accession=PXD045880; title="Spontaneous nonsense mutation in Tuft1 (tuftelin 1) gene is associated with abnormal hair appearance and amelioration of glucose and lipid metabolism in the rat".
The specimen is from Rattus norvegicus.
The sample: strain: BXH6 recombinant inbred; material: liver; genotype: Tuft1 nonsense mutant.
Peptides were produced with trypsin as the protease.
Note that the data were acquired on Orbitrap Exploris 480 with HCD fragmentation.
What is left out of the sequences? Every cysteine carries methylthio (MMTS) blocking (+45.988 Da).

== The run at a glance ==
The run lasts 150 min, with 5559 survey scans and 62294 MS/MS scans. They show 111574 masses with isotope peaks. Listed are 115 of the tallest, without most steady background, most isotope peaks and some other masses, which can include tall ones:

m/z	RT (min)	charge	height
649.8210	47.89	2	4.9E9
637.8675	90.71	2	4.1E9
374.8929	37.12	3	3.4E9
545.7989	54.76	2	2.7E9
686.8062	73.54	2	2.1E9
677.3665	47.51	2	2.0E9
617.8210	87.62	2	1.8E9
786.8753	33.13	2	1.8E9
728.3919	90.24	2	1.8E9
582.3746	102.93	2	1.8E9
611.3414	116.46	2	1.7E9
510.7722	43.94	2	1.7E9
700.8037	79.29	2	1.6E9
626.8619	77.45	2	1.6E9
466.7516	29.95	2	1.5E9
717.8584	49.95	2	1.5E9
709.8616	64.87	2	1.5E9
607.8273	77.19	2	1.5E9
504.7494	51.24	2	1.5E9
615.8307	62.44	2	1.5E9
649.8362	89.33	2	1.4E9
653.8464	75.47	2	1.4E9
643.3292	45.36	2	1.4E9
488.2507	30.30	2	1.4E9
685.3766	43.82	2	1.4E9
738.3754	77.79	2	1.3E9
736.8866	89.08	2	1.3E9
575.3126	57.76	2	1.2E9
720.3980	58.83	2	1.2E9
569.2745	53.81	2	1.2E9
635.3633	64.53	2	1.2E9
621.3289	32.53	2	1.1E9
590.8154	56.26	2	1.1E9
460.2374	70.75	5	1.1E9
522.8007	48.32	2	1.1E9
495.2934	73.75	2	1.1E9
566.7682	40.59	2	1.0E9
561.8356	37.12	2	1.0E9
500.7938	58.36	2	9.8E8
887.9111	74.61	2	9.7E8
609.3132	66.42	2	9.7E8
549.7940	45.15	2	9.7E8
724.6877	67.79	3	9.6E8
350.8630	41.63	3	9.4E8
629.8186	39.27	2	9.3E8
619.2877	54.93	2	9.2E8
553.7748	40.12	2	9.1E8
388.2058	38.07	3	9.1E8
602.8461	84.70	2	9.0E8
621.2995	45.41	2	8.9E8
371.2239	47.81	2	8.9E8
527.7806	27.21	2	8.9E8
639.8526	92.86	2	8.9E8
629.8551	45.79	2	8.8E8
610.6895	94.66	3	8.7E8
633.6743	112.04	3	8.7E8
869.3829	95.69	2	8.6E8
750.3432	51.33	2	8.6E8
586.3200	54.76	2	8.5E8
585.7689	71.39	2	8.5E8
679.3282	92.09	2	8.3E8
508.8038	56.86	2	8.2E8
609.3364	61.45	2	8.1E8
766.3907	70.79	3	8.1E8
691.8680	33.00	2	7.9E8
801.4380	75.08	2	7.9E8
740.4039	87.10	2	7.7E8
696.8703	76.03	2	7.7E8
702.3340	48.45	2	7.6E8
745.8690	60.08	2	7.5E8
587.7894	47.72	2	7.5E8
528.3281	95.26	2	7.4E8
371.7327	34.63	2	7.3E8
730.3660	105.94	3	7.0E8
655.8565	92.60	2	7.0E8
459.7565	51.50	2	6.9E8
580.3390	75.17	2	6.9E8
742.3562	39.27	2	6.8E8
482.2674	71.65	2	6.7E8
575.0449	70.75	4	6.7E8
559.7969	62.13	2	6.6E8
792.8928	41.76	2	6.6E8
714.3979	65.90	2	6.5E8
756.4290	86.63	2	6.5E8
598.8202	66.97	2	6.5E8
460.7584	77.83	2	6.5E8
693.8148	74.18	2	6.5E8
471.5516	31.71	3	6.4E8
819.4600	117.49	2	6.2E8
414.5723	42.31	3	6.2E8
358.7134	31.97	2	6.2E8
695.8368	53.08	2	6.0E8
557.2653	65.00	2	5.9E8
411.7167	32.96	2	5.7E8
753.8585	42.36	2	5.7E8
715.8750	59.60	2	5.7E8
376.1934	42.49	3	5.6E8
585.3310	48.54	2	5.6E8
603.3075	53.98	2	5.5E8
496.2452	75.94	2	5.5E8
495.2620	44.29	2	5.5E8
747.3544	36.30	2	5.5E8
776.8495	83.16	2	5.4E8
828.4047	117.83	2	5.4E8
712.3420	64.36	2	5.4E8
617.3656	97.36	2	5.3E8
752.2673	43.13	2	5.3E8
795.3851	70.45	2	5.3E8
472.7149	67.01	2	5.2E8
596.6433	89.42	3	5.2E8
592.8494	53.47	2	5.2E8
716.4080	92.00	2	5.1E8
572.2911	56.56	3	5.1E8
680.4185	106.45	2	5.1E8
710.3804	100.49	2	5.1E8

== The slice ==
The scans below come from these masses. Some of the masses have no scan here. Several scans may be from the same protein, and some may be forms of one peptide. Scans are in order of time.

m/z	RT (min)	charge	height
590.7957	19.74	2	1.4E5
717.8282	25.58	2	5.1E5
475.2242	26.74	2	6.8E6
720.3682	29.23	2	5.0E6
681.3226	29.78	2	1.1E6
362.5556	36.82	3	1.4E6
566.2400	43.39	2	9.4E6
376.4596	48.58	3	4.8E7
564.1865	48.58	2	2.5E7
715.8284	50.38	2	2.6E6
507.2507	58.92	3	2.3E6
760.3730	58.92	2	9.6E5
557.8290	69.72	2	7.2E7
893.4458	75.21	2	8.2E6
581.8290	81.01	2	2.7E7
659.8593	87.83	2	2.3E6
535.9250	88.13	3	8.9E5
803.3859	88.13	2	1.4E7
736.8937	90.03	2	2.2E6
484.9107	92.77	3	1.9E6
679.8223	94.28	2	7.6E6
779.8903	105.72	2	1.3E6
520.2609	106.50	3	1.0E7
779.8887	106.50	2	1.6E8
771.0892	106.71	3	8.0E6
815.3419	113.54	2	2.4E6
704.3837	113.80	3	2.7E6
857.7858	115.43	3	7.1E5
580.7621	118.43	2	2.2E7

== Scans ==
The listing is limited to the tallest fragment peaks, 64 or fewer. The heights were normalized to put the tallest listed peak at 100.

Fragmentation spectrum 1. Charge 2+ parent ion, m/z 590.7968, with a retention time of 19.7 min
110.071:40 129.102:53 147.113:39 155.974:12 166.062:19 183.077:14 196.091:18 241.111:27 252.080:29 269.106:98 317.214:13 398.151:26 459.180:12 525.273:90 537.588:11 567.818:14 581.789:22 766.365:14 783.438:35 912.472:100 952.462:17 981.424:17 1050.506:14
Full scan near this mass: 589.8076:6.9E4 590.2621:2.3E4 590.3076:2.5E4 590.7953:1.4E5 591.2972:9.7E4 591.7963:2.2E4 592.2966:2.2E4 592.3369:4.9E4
Sequence: MHETVHEGLK, probability 0.85
Annotation:
147.113 y_1
317.214 y_3
783.438 y_7
912.472 y_8
525.273 y_9^2
269.106 b_2
398.151 b_3
129.102 y_1-H2O
241.111 a_2
581.789 p-H2O^2
110.071 H immonium

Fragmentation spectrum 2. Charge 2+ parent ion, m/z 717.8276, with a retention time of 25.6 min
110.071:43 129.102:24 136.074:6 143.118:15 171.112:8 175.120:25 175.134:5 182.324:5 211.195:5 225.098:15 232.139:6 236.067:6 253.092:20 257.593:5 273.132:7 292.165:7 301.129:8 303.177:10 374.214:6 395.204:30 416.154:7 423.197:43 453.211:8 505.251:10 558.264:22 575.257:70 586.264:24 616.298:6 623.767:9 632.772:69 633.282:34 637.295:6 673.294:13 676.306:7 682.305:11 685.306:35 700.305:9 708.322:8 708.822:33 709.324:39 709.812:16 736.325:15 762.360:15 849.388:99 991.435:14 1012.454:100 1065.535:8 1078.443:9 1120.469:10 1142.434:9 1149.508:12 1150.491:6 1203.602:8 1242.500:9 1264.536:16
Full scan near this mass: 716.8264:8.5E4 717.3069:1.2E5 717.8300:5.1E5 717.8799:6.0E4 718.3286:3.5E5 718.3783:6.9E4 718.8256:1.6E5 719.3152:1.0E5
Sequence: AVDHYSEQMAQR, probability 0.99
Annotation:
175.120 y_1
303.177 y_2
374.214 y_3
505.251 y_4
762.360 y_6
849.388 y_7
1012.454 y_8
1149.508 y_9
575.257 y_9^2
1264.536 y_10
632.772 y_10^2
682.305 y_11^2
171.112 b_2
423.197 b_4
586.264 b_5
673.294 b_6
623.767 y_10-H2O^2
143.118 a_2
395.204 a_4
558.264 a_5
708.822 p-H2O^2
225.098 internal-DH-CO
253.092 internal-DH
273.132 internal-HY-CO
301.129 internal-HY
416.154 internal-DHY
110.071 H immonium
136.074 Y immonium
709.324 p-H2O^2+i

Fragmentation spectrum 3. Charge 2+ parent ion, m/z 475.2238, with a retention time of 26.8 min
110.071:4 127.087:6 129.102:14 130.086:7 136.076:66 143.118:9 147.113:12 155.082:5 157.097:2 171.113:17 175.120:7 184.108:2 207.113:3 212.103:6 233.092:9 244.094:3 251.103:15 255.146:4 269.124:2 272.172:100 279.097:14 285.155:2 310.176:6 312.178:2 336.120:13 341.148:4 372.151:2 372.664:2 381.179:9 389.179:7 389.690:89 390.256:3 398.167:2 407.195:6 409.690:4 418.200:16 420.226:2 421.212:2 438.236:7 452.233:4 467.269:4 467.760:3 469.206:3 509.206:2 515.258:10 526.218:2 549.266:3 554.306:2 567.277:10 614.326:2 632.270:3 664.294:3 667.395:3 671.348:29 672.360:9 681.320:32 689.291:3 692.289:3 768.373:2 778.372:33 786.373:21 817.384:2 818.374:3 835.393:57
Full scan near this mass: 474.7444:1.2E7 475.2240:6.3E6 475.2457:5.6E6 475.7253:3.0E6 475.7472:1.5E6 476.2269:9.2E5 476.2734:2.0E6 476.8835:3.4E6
Sequence: YDGVQDPR, probability 0.99
Annotation:
175.120 y_1
272.172 y_2
515.258 y_4
614.326 y_5
671.348 y_6
786.373 y_7
279.097 b_2
336.120 b_3
255.146 y_2-NH3
251.103 a_2
285.155 internal-GVQ
341.148 internal-QDP
136.076 Y immonium

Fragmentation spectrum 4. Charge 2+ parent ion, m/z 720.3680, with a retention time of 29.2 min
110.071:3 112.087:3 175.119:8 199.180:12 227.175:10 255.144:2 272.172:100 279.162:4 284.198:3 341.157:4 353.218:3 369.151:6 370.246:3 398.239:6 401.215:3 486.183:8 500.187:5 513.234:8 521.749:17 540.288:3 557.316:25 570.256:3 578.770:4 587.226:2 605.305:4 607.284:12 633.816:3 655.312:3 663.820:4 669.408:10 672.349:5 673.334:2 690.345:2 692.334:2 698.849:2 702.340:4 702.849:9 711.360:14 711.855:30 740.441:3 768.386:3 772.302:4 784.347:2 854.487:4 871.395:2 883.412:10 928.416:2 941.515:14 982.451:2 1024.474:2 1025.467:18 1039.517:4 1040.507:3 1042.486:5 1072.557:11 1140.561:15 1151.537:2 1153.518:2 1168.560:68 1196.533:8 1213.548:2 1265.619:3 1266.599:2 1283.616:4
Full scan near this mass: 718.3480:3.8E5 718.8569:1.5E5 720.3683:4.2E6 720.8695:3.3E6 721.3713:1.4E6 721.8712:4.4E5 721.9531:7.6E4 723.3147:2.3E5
Sequence: LLGNPGSEDREPR, probability 0.99
Annotation:
175.119 y_1
272.172 y_2
401.215 y_3
557.316 y_4
672.349 y_5
1042.486 y_9
521.749 y_9^2
578.770 y_10^2
1213.548 y_11
607.284 y_11^2
663.820 y_12^2
227.175 b_2
284.198 b_3
398.239 b_4
768.386 b_8
883.412 b_9
1039.517 b_10
1168.560 b_11
1265.619 b_12
255.144 y_2-NH3
540.288 y_4-NH3
655.312 y_5-NH3
871.395 y_7-NH3
928.416 y_8-NH3
1024.474 y_9-H2O
1025.467 y_9-NH3
513.234 y_9-NH3^2
570.256 y_10-NH3^2
1196.533 y_11-NH3
1151.537 b_11-NH3
199.180 a_2
370.246 a_4
1140.561 a_11
711.360 p-H2O^2
711.855 p-NH3^2
486.183 internal-PGSED
112.087 R-NH3 immonium

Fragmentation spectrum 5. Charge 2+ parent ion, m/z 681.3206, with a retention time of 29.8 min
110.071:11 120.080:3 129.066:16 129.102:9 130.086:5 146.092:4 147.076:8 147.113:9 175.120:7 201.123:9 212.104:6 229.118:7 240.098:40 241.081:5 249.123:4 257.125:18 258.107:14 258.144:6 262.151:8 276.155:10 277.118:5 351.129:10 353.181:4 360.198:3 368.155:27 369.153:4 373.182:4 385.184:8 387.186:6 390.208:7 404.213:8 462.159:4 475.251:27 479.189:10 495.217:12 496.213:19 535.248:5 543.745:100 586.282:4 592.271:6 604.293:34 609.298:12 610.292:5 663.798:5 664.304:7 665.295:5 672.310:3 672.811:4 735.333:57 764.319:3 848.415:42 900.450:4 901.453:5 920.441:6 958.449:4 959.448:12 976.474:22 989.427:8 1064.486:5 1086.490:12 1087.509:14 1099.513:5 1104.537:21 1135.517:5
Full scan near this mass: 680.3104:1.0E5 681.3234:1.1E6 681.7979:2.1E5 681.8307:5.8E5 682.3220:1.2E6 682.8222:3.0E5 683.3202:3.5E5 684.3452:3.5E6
Sequence: EQQQLMEAQEK, probability 0.99
Annotation:
147.113 y_1
276.155 y_2
404.213 y_3
475.251 y_4
604.293 y_5
735.333 y_6
848.415 y_7
976.474 y_8
1104.537 y_9
258.107 b_2
1086.490 b_9
129.102 y_1-H2O
130.086 y_1-NH3
258.144 y_2-H2O
387.186 y_3-NH3
586.282 y_5-H2O
959.448 y_8-NH3
1087.509 y_9-NH3
240.098 b_2-H2O
241.081 b_2-NH3
368.155 b_3-H2O
496.213 b_4-H2O
609.298 b_5-H2O
672.310 p-H2O^2
672.811 p-NH3^2
257.125 internal-QQ
385.184 internal-QQQ

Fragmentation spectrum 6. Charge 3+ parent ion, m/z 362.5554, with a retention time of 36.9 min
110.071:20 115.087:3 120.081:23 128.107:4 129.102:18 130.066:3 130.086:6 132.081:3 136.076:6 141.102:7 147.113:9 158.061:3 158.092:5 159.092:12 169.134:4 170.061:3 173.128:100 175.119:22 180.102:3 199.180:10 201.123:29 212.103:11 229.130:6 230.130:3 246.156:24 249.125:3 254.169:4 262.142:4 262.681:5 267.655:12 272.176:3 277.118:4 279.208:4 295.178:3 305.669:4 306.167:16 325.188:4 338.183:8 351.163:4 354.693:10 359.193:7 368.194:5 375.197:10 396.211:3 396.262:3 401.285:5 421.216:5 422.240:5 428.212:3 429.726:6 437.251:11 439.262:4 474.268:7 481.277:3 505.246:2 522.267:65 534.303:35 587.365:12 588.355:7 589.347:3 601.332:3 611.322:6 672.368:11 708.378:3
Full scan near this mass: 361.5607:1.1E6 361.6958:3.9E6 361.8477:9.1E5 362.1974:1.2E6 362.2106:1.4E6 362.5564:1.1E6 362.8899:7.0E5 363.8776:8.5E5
Sequence: VKPNIPVYR, probability 0.99
Annotation:
175.119 y_1
338.183 y_2
437.251 y_3
534.303 y_4
267.655 y_4^2
439.262 b_4
158.092 y_1-NH3
422.240 b_4-NH3
136.076 Y immonium

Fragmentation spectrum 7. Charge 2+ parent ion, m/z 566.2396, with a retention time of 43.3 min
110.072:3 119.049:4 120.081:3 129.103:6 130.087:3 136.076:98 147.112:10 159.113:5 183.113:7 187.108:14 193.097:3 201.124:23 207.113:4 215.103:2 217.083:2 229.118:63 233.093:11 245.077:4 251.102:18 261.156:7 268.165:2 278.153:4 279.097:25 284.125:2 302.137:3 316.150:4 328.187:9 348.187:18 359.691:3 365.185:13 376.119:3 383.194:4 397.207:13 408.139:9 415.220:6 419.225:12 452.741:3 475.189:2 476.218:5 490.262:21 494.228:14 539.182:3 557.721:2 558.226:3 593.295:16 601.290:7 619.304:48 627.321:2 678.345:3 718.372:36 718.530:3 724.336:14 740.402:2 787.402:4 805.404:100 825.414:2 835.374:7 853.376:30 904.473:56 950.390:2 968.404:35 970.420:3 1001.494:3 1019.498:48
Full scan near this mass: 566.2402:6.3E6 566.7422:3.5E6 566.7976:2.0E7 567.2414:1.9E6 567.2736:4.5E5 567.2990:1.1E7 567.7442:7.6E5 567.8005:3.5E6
Sequence: YDEMVESMK, probability 0.99
Annotation:
147.112 y_1
278.153 y_2
365.185 y_3
494.228 y_4
593.295 y_5
724.336 y_6
853.376 y_7
968.404 y_8
279.097 b_2
408.139 b_3
539.182 b_4
129.103 y_1-H2O
130.087 y_1-NH3
476.218 y_4-H2O
835.374 y_7-H2O
950.390 y_8-H2O
251.102 a_2
557.721 p-NH3^2
316.150 internal-VES
376.119 internal-DEM
136.076 Y immonium
558.226 p-NH3^2+i
Probably co-isolated: IDVSVEAASGGK, 2+, precursor 566.80. Ions: b_2 229.118, y_3 261.156, b_3 328.187, y_4 348.187, b_4 415.220, y_5 419.225, y_6 490.262, y_7 619.304, y_8 718.372, y_9 805.404, y_10 904.473, y_11 1019.498

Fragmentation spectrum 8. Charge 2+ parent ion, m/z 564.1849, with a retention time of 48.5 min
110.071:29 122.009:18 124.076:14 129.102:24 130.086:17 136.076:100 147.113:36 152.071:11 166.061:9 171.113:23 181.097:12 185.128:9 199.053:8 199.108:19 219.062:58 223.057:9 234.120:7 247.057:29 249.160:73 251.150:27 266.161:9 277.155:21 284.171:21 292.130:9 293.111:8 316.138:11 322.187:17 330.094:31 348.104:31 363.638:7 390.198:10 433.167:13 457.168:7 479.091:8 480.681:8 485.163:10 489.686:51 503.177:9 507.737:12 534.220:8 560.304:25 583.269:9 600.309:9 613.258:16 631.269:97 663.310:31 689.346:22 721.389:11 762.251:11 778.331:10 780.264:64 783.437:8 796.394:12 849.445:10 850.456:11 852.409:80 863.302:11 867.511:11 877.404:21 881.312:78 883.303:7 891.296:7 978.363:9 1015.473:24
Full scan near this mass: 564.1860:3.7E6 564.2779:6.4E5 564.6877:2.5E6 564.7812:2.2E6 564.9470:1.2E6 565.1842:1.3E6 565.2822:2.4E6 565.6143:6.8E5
Sequence: CPTCPTCHK, probability 0.99
Annotation:
147.113 y_1
284.171 y_2
433.167 y_3
534.220 y_4
631.269 y_5
316.138 y_5^2
780.264 y_6
881.312 y_7
978.363 y_8
489.686 y_8^2
247.057 b_2
348.104 b_3
129.102 y_1-H2O
130.086 y_1-NH3
266.161 y_2-H2O
613.258 y_5-H2O
762.251 y_6-H2O
863.302 y_7-H2O
480.681 y_8-H2O^2
330.094 b_3-H2O
479.091 b_4-H2O
122.009 a_1
219.062 a_2
171.113 internal-PT-CO
181.097 internal-PT-H2O
199.108 internal-PT
485.163 internal-PTCH
110.071 H immonium

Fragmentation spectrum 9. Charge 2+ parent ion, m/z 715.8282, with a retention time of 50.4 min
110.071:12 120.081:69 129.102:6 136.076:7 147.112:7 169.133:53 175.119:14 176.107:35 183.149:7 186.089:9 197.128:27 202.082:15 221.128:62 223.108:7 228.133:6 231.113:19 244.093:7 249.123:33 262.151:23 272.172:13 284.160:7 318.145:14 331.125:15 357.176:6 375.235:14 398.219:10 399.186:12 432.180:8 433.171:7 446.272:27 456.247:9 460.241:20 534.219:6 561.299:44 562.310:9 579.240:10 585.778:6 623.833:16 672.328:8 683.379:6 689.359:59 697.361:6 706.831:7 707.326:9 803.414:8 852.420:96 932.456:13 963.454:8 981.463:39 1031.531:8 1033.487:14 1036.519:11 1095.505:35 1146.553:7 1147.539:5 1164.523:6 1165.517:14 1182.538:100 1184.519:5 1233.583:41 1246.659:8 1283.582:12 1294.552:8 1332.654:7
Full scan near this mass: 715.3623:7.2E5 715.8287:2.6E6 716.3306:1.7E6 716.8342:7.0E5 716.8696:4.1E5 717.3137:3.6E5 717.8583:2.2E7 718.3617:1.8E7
Sequence: FTSNEYQDALSR, probability 0.90
Annotation:
175.119 y_1
262.151 y_2
375.235 y_3
446.272 y_4
561.299 y_5
689.359 y_6
852.420 y_7
981.463 y_8
1095.505 y_9
1182.538 y_10
1283.582 y_11
249.123 b_2
579.240 b_5
672.328 y_6-NH3
963.454 y_8-H2O
1164.523 y_10-H2O
1165.517 y_10-NH3
231.113 b_2-H2O
318.145 b_3-H2O
433.171 b_4-NH3
221.128 a_2
706.831 p-H2O^2
202.082 internal-SN
244.093 internal-NE
331.125 internal-SNE
120.081 F immonium
136.076 Y immonium
707.326 p-H2O^2+i

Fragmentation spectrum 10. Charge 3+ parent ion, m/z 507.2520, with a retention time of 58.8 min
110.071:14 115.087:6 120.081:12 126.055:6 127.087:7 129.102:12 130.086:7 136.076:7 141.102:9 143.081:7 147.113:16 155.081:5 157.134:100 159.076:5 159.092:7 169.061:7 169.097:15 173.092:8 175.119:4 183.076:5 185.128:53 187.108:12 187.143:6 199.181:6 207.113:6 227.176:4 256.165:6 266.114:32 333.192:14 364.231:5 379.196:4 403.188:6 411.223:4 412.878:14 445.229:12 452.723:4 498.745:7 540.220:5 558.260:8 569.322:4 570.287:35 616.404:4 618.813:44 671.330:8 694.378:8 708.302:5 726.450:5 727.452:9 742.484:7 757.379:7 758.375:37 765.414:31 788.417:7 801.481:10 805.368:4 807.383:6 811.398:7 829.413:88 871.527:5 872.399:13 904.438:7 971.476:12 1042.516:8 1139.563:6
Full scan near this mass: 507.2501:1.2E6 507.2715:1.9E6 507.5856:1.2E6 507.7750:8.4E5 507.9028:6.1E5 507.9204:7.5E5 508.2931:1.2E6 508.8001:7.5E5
Sequence: EGPPPAVDGMHVWK, probability 0.99
Annotation:
147.113 y_1
333.192 y_2
569.322 y_4
757.379 y_6
379.196 y_6^2
872.399 y_7
971.476 y_8
1042.516 y_9
1139.563 y_10
570.287 y_10^2
618.813 y_11^2
412.878 y_11^3
445.229 y_12^3
129.102 y_1-H2O
130.086 y_1-NH3
169.061 b_2-H2O
266.114 b_3-H2O
159.076 a_2
110.071 H immonium
159.092 W immonium

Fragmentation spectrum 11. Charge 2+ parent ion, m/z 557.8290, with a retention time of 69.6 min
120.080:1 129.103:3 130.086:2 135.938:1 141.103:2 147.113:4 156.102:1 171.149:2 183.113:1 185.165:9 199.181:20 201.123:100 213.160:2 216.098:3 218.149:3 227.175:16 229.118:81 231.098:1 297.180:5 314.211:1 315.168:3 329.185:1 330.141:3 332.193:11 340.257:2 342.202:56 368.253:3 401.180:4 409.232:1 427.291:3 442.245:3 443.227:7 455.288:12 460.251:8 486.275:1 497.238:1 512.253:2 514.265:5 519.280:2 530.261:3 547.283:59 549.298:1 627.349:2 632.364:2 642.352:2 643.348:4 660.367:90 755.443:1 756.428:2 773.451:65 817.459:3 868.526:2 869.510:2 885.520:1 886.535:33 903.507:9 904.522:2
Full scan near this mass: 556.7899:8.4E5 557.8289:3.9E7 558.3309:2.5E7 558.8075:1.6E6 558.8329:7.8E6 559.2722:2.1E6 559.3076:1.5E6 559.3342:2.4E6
Sequence: DILLISQNAK, probability 0.99
Annotation:
147.113 y_1
218.149 y_2
332.193 y_3
460.251 y_4
547.283 y_5
660.367 y_6
773.451 y_7
886.535 y_8
229.118 b_2
342.202 b_3
455.288 b_4
129.103 y_1-H2O
130.086 y_1-NH3
315.168 y_3-NH3
443.227 y_4-NH3
530.261 y_5-NH3
642.352 y_6-H2O
755.443 y_7-H2O
756.428 y_7-NH3
868.526 y_8-H2O
869.510 y_8-NH3
201.123 a_2
314.211 a_3
427.291 a_4
199.181 internal-IL-CO
216.098 internal-SQ
227.175 internal-IL
330.141 internal-SQN
340.257 internal-ILL
401.180 internal-SQNA

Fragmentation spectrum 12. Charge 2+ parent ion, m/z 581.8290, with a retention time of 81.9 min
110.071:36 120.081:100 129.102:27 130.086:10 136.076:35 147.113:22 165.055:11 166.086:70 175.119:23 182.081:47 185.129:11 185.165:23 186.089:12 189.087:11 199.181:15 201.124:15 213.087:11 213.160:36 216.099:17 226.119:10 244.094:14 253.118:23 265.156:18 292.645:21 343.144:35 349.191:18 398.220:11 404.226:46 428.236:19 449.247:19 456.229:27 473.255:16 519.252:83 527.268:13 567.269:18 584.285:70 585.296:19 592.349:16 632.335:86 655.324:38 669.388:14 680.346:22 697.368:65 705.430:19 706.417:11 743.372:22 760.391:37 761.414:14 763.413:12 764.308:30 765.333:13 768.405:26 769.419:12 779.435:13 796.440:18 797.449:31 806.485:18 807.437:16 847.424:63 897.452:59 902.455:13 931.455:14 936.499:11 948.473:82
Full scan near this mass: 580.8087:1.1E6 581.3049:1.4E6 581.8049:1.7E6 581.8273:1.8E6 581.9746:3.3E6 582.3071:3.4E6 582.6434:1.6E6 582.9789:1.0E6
Sequence: ENLTLFANIK, probability 0.90
Annotation:
147.113 y_1
592.349 y_5
705.430 y_6
806.485 y_7
244.094 b_2
129.102 y_1-H2O
130.086 y_1-NH3
216.099 a_2
120.081 F immonium

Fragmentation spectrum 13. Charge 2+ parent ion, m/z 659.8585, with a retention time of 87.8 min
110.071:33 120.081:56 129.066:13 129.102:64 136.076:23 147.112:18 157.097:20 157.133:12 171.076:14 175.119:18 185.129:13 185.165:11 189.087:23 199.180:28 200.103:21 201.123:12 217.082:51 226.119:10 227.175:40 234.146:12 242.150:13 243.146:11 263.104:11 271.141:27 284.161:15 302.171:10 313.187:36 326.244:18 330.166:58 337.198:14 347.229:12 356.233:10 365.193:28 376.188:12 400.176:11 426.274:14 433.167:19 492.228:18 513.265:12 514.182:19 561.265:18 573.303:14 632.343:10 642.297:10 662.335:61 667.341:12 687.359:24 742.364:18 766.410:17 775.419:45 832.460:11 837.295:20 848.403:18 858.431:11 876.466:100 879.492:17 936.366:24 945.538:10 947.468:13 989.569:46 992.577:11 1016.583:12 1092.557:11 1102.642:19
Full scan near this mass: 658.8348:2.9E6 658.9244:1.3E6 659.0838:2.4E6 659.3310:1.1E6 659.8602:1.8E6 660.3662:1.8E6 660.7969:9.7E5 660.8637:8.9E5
Sequence: TDLLTLGLSEEK, probability 0.99
Annotation:
147.112 y_1
492.228 y_4
662.335 y_6
775.419 y_7
876.466 y_8
1102.642 y_10
217.082 b_2
330.166 b_3
129.102 y_1-H2O
189.087 a_2
302.171 a_3

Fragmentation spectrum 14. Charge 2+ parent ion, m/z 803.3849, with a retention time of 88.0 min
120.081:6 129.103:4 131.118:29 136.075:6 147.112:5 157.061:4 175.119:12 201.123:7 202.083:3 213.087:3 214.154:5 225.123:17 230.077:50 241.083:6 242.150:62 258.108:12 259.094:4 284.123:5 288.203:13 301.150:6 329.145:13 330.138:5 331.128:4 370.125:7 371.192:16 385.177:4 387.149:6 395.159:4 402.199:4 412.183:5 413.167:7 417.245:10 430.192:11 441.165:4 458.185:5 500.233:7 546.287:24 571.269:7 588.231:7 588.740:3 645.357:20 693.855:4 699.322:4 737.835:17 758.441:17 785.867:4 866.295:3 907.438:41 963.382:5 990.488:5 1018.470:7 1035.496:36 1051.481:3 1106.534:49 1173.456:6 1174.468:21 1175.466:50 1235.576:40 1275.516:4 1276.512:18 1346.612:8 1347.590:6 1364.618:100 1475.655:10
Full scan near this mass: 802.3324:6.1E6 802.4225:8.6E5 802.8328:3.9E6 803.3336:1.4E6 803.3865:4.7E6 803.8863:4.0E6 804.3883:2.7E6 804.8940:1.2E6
Sequence: IQEEAQCLVEELR, probability 0.99
Annotation:
175.119 y_1
288.203 y_2
417.245 y_3
546.287 y_4
645.357 y_5
758.441 y_6
907.438 y_7
1035.496 y_8
1106.534 y_9
1235.576 y_10
1364.618 y_11
242.150 b_2
371.192 b_3
500.233 b_4
571.269 b_5
1018.470 y_8-NH3
1346.612 y_11-H2O
1347.590 y_11-NH3
1475.655 y_12-NH3
737.835 y_12-H2O^2
225.123 b_2-NH3
214.154 a_2
241.083 internal-EE-H2O
258.108 internal-QE
259.094 internal-EE
329.145 internal-EAQ
387.149 internal-QEE
458.185 internal-QEEA

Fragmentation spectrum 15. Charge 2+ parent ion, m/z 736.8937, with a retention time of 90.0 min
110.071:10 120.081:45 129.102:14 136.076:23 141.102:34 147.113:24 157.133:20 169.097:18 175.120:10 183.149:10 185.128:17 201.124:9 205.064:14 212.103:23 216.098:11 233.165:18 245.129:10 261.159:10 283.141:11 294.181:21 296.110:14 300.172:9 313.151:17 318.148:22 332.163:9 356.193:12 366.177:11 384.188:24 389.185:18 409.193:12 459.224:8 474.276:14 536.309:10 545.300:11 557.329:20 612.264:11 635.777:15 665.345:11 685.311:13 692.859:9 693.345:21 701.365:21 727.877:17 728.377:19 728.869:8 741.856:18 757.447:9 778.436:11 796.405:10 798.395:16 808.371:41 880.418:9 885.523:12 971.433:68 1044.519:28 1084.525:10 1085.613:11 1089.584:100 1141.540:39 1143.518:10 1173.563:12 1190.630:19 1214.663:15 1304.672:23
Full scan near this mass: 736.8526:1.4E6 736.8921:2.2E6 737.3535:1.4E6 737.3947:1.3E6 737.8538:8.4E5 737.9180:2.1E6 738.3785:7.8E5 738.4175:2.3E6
Sequence: APNTPDVLEIEFK, probability 0.90
Annotation:
147.113 y_1
294.181 y_2
536.309 y_4
665.345 y_5
778.436 y_6
1089.584 y_9
545.300 y_9^2
1190.630 y_10
1304.672 y_11
701.365 y_12^2
169.097 b_2
283.141 b_3
384.188 b_4
129.102 y_1-H2O
692.859 y_12-NH3^2
366.177 b_4-H2O
141.102 a_2
356.193 a_4
727.877 p-H2O^2
728.377 p-NH3^2
313.151 internal-PNT
120.081 F immonium

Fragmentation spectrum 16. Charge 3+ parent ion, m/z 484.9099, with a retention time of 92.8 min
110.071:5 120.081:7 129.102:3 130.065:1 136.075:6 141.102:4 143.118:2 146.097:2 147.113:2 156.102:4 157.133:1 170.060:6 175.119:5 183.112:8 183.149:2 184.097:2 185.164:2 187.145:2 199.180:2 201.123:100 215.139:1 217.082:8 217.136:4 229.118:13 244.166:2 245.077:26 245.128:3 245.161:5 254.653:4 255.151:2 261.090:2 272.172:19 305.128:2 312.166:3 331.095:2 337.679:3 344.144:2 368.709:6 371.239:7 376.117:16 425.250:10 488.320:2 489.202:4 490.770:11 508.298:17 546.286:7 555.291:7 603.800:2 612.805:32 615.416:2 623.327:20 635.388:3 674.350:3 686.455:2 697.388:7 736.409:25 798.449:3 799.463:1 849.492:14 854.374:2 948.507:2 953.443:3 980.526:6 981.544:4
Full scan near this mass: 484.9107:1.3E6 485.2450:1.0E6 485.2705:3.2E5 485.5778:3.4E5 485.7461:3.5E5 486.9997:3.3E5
Sequence: DLDEMLLDHVPR, probability 0.99
Annotation:
175.119 y_1
272.172 y_2
371.239 y_3
508.298 y_4
254.653 y_4^2
623.327 y_5
312.166 y_5^2
736.409 y_6
368.709 y_6^2
849.492 y_7
425.250 y_7^2
980.526 y_8
490.770 y_8^2
555.291 y_9^2
612.805 y_10^2
229.118 b_2
344.144 b_3
546.286 y_9-H2O^2
603.800 y_10-H2O^2
201.123 a_2
217.082 internal-DE-CO
245.077 internal-DE
261.090 internal-EM
376.117 internal-DEM
489.202 internal-LDEM
110.071 H immonium

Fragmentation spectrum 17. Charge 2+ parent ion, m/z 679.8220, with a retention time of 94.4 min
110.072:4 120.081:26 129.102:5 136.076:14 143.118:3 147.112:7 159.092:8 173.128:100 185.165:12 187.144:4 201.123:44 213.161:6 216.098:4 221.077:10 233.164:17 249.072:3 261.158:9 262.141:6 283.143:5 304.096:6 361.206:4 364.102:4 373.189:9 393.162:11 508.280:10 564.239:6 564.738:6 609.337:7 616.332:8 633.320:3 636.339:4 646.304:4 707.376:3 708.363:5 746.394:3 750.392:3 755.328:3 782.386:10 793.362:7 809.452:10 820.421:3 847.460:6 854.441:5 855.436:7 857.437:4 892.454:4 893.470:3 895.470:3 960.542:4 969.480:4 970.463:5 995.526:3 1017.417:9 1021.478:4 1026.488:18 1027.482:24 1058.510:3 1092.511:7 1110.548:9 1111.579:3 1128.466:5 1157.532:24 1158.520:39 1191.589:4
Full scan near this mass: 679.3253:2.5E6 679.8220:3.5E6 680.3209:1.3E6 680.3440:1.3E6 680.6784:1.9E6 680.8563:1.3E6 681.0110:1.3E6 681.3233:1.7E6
Sequence: CVDWSIAVYTR, probability 0.90
Annotation:
609.337 y_5
809.452 y_7
995.526 y_8
1110.548 y_9
249.072 b_2
364.102 b_3
221.077 a_2
136.076 Y immonium
159.092 W immonium

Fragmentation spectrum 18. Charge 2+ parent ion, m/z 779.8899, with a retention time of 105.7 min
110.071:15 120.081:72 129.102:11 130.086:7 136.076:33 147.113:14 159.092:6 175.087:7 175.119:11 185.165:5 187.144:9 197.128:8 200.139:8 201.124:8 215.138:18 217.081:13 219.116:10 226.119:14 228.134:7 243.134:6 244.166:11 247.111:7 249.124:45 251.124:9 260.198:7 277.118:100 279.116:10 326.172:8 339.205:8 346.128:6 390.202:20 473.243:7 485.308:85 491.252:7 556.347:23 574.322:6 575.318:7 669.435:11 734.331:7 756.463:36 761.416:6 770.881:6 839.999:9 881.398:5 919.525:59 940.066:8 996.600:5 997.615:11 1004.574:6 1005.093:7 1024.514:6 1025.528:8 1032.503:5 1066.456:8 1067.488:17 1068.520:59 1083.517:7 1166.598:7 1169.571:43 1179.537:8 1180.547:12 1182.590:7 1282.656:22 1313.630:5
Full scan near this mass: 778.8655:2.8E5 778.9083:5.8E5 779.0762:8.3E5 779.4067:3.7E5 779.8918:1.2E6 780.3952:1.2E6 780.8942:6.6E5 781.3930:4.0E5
Sequence: FELTCYSLAPQIK, probability 0.99
Annotation:
147.113 y_1
260.198 y_2
485.308 y_4
556.347 y_5
669.435 y_6
756.463 y_7
919.525 y_8
1068.520 y_9
1169.571 y_10
1282.656 y_11
277.118 b_2
390.202 b_3
491.252 b_4
129.102 y_1-H2O
130.086 y_1-NH3
473.243 b_4-H2O
249.124 a_2
770.881 p-H2O^2
187.144 internal-LT-CO
197.128 internal-LT-H2O
201.124 internal-SL
215.138 internal-LT
226.119 internal-PQ
243.134 internal-EL
339.205 internal-PQI
120.081 F immonium
136.076 Y immonium

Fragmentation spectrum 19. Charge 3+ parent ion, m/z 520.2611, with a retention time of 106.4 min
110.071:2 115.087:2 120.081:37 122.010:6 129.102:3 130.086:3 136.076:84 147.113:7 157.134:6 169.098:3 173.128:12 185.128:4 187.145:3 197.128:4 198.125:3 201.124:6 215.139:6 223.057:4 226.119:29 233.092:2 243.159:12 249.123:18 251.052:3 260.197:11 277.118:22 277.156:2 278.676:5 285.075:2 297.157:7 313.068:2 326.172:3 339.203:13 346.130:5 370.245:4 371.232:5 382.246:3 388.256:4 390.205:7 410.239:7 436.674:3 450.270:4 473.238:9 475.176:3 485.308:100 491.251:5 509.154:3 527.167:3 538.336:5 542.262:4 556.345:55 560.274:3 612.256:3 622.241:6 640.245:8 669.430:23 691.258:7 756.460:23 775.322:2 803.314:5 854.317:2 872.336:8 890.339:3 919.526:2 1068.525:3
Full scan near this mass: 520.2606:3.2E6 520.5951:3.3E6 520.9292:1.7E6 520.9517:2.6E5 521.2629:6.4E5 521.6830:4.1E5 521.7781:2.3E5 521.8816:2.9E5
The same neutral mass as scan 18, at another charge. Recurring here: scan 18's y_1, y_2, y_4, y_5, y_6, y_7, y_8 and y_9.
Sequence: FELTCYSLAPQIK, probability 0.99
Annotation:
147.113 y_1
260.197 y_2
388.256 y_3
485.308 y_4
243.159 y_4^2
556.345 y_5
278.676 y_5^2
669.430 y_6
756.460 y_7
919.526 y_8
1068.525 y_9
277.118 b_2
390.205 b_3
491.251 b_4
640.245 b_5
803.314 b_6
890.339 b_7
129.102 y_1-H2O
130.086 y_1-NH3
370.245 y_3-H2O
371.232 y_3-NH3
473.238 b_4-H2O
622.241 b_5-H2O
872.336 b_7-H2O
249.123 a_2
612.256 a_5
157.134 internal-LA-CO
169.098 internal-AP
173.128 internal-SL-CO
185.128 internal-LA
187.145 internal-LT-CO
197.128 internal-LT-H2O
198.125 internal-PQ-CO
201.124 internal-SL
215.139 internal-LT
223.057 internal-TC-CO
226.119 internal-PQ
251.052 internal-TC
285.075 internal-CY-CO
297.157 internal-APQ
313.068 internal-CY
339.203 internal-PQI
410.239 internal-LAPQ
120.081 F immonium
136.076 Y immonium

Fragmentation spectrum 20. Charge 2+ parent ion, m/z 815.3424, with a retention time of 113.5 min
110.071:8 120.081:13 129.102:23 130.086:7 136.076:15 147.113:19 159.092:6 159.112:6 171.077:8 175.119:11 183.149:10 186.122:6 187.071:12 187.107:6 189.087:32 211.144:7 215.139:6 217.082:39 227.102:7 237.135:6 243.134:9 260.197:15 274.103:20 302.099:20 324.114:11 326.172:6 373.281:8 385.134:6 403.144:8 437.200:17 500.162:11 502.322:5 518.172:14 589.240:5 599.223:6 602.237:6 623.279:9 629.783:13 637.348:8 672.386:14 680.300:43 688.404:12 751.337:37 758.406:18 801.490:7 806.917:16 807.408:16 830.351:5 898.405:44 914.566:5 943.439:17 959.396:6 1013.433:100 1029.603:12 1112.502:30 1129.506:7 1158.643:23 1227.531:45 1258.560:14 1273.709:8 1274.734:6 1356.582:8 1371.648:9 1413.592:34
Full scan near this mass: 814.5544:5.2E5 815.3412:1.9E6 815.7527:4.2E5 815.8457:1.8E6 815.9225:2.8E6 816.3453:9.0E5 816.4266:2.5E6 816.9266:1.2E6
Sequence: SEGEDVDFAGWLCR, probability 0.99
Annotation:
175.119 y_1
324.114 y_2
437.200 y_3
623.279 y_4
680.300 y_5
751.337 y_6
898.405 y_7
1013.433 y_8
1112.502 y_9
1227.531 y_10
1356.582 y_11
1413.592 y_12
217.082 b_2
274.103 b_3
403.144 b_4
518.172 b_5
385.134 b_4-H2O
500.162 b_5-H2O
189.087 a_2
187.071 internal-EG
302.099 internal-GED
120.081 F immonium
159.092 W immonium

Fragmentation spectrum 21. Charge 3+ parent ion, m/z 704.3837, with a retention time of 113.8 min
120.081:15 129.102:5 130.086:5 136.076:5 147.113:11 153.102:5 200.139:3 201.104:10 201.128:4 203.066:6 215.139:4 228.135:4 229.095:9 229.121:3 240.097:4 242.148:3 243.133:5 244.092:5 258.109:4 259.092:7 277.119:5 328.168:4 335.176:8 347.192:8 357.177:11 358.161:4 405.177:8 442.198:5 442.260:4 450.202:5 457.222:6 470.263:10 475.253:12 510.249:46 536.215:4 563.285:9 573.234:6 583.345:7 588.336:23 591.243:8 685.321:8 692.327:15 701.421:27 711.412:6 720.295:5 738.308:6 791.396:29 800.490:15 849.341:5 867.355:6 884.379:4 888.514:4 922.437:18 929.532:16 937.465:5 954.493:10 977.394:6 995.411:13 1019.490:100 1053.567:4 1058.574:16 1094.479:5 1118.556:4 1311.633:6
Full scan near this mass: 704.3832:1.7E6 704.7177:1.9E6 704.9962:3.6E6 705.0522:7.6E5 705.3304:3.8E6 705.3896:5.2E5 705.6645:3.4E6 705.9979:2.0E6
Sequence: LENLLQGGEVEEVILQAEK, probability 0.99
Annotation:
147.113 y_1
347.192 y_3
475.253 y_4
588.336 y_5
701.421 y_6
800.490 y_7
929.532 y_8
1058.574 y_9
243.133 b_2
357.177 b_3
470.263 b_4
583.345 b_5
711.412 b_6
954.493 b_9
1053.567 b_10
1311.633 b_12
129.102 y_1-H2O
130.086 y_1-NH3
229.121 y_4-H2O^2
937.465 b_9-NH3
215.139 a_2
244.092 internal-GGE
358.161 internal-EVE

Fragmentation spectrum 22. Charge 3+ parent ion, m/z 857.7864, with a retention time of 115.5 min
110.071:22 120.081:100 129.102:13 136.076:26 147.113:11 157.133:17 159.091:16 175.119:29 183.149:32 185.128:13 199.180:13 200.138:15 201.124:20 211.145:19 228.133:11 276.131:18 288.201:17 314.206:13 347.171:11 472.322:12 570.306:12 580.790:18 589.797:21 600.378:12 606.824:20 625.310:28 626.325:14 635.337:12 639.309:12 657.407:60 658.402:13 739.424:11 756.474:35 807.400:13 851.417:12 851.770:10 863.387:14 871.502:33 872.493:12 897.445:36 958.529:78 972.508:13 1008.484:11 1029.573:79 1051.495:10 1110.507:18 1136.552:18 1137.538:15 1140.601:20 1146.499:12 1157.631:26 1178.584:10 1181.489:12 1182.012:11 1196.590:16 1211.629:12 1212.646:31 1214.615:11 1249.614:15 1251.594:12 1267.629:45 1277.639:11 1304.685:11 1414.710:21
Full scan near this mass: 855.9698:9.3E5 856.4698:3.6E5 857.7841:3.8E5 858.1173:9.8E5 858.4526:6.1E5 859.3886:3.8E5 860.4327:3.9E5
Sequence: AIVDVHFDPTTAFQASDVGQALLR, probability 0.90
Annotation:
175.119 y_1
288.201 y_2
472.322 y_4
600.378 y_5
657.407 y_6
756.474 y_7
871.502 y_8
958.529 y_9
1029.573 y_10
1157.631 y_11
1304.685 y_12
185.128 b_2
897.445 b_8
1196.590 b_11
1267.629 b_12
1414.710 b_13
807.400 b_15^2
1140.601 y_11-NH3
570.306 y_11-H2O^2
1178.584 b_11-H2O
589.797 b_11-H2O^2
1249.614 b_12-H2O
625.310 b_12-H2O^2
157.133 a_2
851.770 p-H2O^3
276.131 internal-FQ
347.171 internal-AFQ
110.071 H immonium
120.081 F immonium

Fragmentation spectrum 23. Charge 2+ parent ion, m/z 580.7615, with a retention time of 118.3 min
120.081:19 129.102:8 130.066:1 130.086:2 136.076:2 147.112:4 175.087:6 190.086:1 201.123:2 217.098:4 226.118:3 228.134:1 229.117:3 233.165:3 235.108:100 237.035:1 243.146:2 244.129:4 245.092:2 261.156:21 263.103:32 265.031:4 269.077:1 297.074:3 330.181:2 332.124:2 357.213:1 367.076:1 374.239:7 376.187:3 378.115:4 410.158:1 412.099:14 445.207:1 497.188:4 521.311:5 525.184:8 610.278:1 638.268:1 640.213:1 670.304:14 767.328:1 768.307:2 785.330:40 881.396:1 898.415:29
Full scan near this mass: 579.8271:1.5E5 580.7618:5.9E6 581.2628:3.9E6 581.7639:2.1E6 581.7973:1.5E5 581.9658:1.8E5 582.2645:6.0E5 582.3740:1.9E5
Sequence: DFIDCFLNK, probability 0.99
Annotation:
147.112 y_1
261.156 y_2
374.239 y_3
521.311 y_4
670.304 y_5
785.330 y_6
898.415 y_7
263.103 b_2
376.187 b_3
640.213 b_5
129.102 y_1-H2O
130.086 y_1-NH3
243.146 y_2-H2O
244.129 y_2-NH3
357.213 y_3-NH3
767.328 y_6-H2O
768.307 y_6-NH3
881.396 y_7-NH3
245.092 b_2-H2O
235.108 a_2
201.123 internal-ID-CO
228.134 internal-LN
229.117 internal-ID
237.035 internal-DC-CO
265.031 internal-DC
269.077 internal-CF-CO
297.074 internal-CF
378.115 internal-IDC
410.158 internal-CFL
412.099 internal-DCF
525.184 internal-FIDC
120.081 F immonium

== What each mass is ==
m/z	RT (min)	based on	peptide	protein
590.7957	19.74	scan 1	MHETVHEGLK	Poglut3
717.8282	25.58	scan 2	AVDHYSEQMAQR	Abcg3
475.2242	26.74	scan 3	YDGVQDPR	Pgrmc1
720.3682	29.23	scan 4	LLGNPGSEDREPR	Hsd17b8
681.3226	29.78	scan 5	EQQQLMEAQEK	Abcg3
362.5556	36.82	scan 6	VKPNIPVYR	Galns
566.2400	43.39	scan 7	YDEMVESMK	Ywhae
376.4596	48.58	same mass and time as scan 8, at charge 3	CPTCPTCHK	Igh-1a
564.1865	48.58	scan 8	CPTCPTCHK	Igh-1a
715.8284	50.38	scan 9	FTSNEYQDALSR	Galns
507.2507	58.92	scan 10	EGPPPAVDGMHVWK	Pcyox1
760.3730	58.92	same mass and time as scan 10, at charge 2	EGPPPAVDGMHVWK	Pcyox1
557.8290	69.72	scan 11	DILLISQNAK	Igh-1a
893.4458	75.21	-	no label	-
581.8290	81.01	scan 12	ENLTLFANIK	Abca6
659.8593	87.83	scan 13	TDLLTLGLSEEK	Commd7
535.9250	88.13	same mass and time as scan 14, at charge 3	IQEEAQCLVEELR	Cyp2c11 (or a close relative)
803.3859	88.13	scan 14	IQEEAQCLVEELR	Cyp2c11 (or a close relative)
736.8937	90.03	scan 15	APNTPDVLEIEFK	Ass1
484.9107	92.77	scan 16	DLDEMLLDHVPR	Abca6
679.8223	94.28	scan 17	CVDWSIAVYTR	Snd1
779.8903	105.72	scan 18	FELTCYSLAPQIK	Ass1
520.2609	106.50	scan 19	FELTCYSLAPQIK	Ass1
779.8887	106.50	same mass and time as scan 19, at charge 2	FELTCYSLAPQIK	Ass1
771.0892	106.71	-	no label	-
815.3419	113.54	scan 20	SEGEDVDFAGWLCR	Map2k2
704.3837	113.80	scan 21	LENLLQGGEVEEVILQAEK	Ndufa5
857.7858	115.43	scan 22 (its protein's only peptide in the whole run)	AIVDVHFDPTTAFQASDVGQALLR	Agrn (rests on one peptide)
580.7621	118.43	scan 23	DFIDCFLNK	Cyp2c11

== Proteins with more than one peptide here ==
- Scans 2 and 5: 2 peptides of Guanylate binding protein family member 6 (Abcg3, A0A8I6A0D0). These scans cover residues 328-339 and 507-517 of its 558 residues.
- Scans 6 and 9: 2 peptides of N-acetylgalactosamine-6-sulfatase (Galns, Q32KJ6). These scans cover residues 175-183 and 458-469 of its 524 residues.
- Scans 8 and 11: 2 peptides of Ig gamma-2B chain C region (Igh-1a, P20761). These scans cover residues 106-114 and 135-144 of its 333 residues.
- Scans 12 and 16: 2 peptides of ATP binding cassette subfamily A member 6 (Abca6, M0R890). These scans cover residues 113-124 and 576-585 of its 1627 residues.
- Scans 14 and 23: 2 peptides of Cytochrome P450 2C11 (Cyp2c11, P08683). These scans cover residues 145-157 and 262-270 of its 500 residues. 1 of the peptides could also come from a close relative.
- Scans 15, 18 and 19: 2 peptides of Argininosuccinate synthase (Ass1, P09034). These scans cover residues 128-140 and 216-228 of its 412 residues.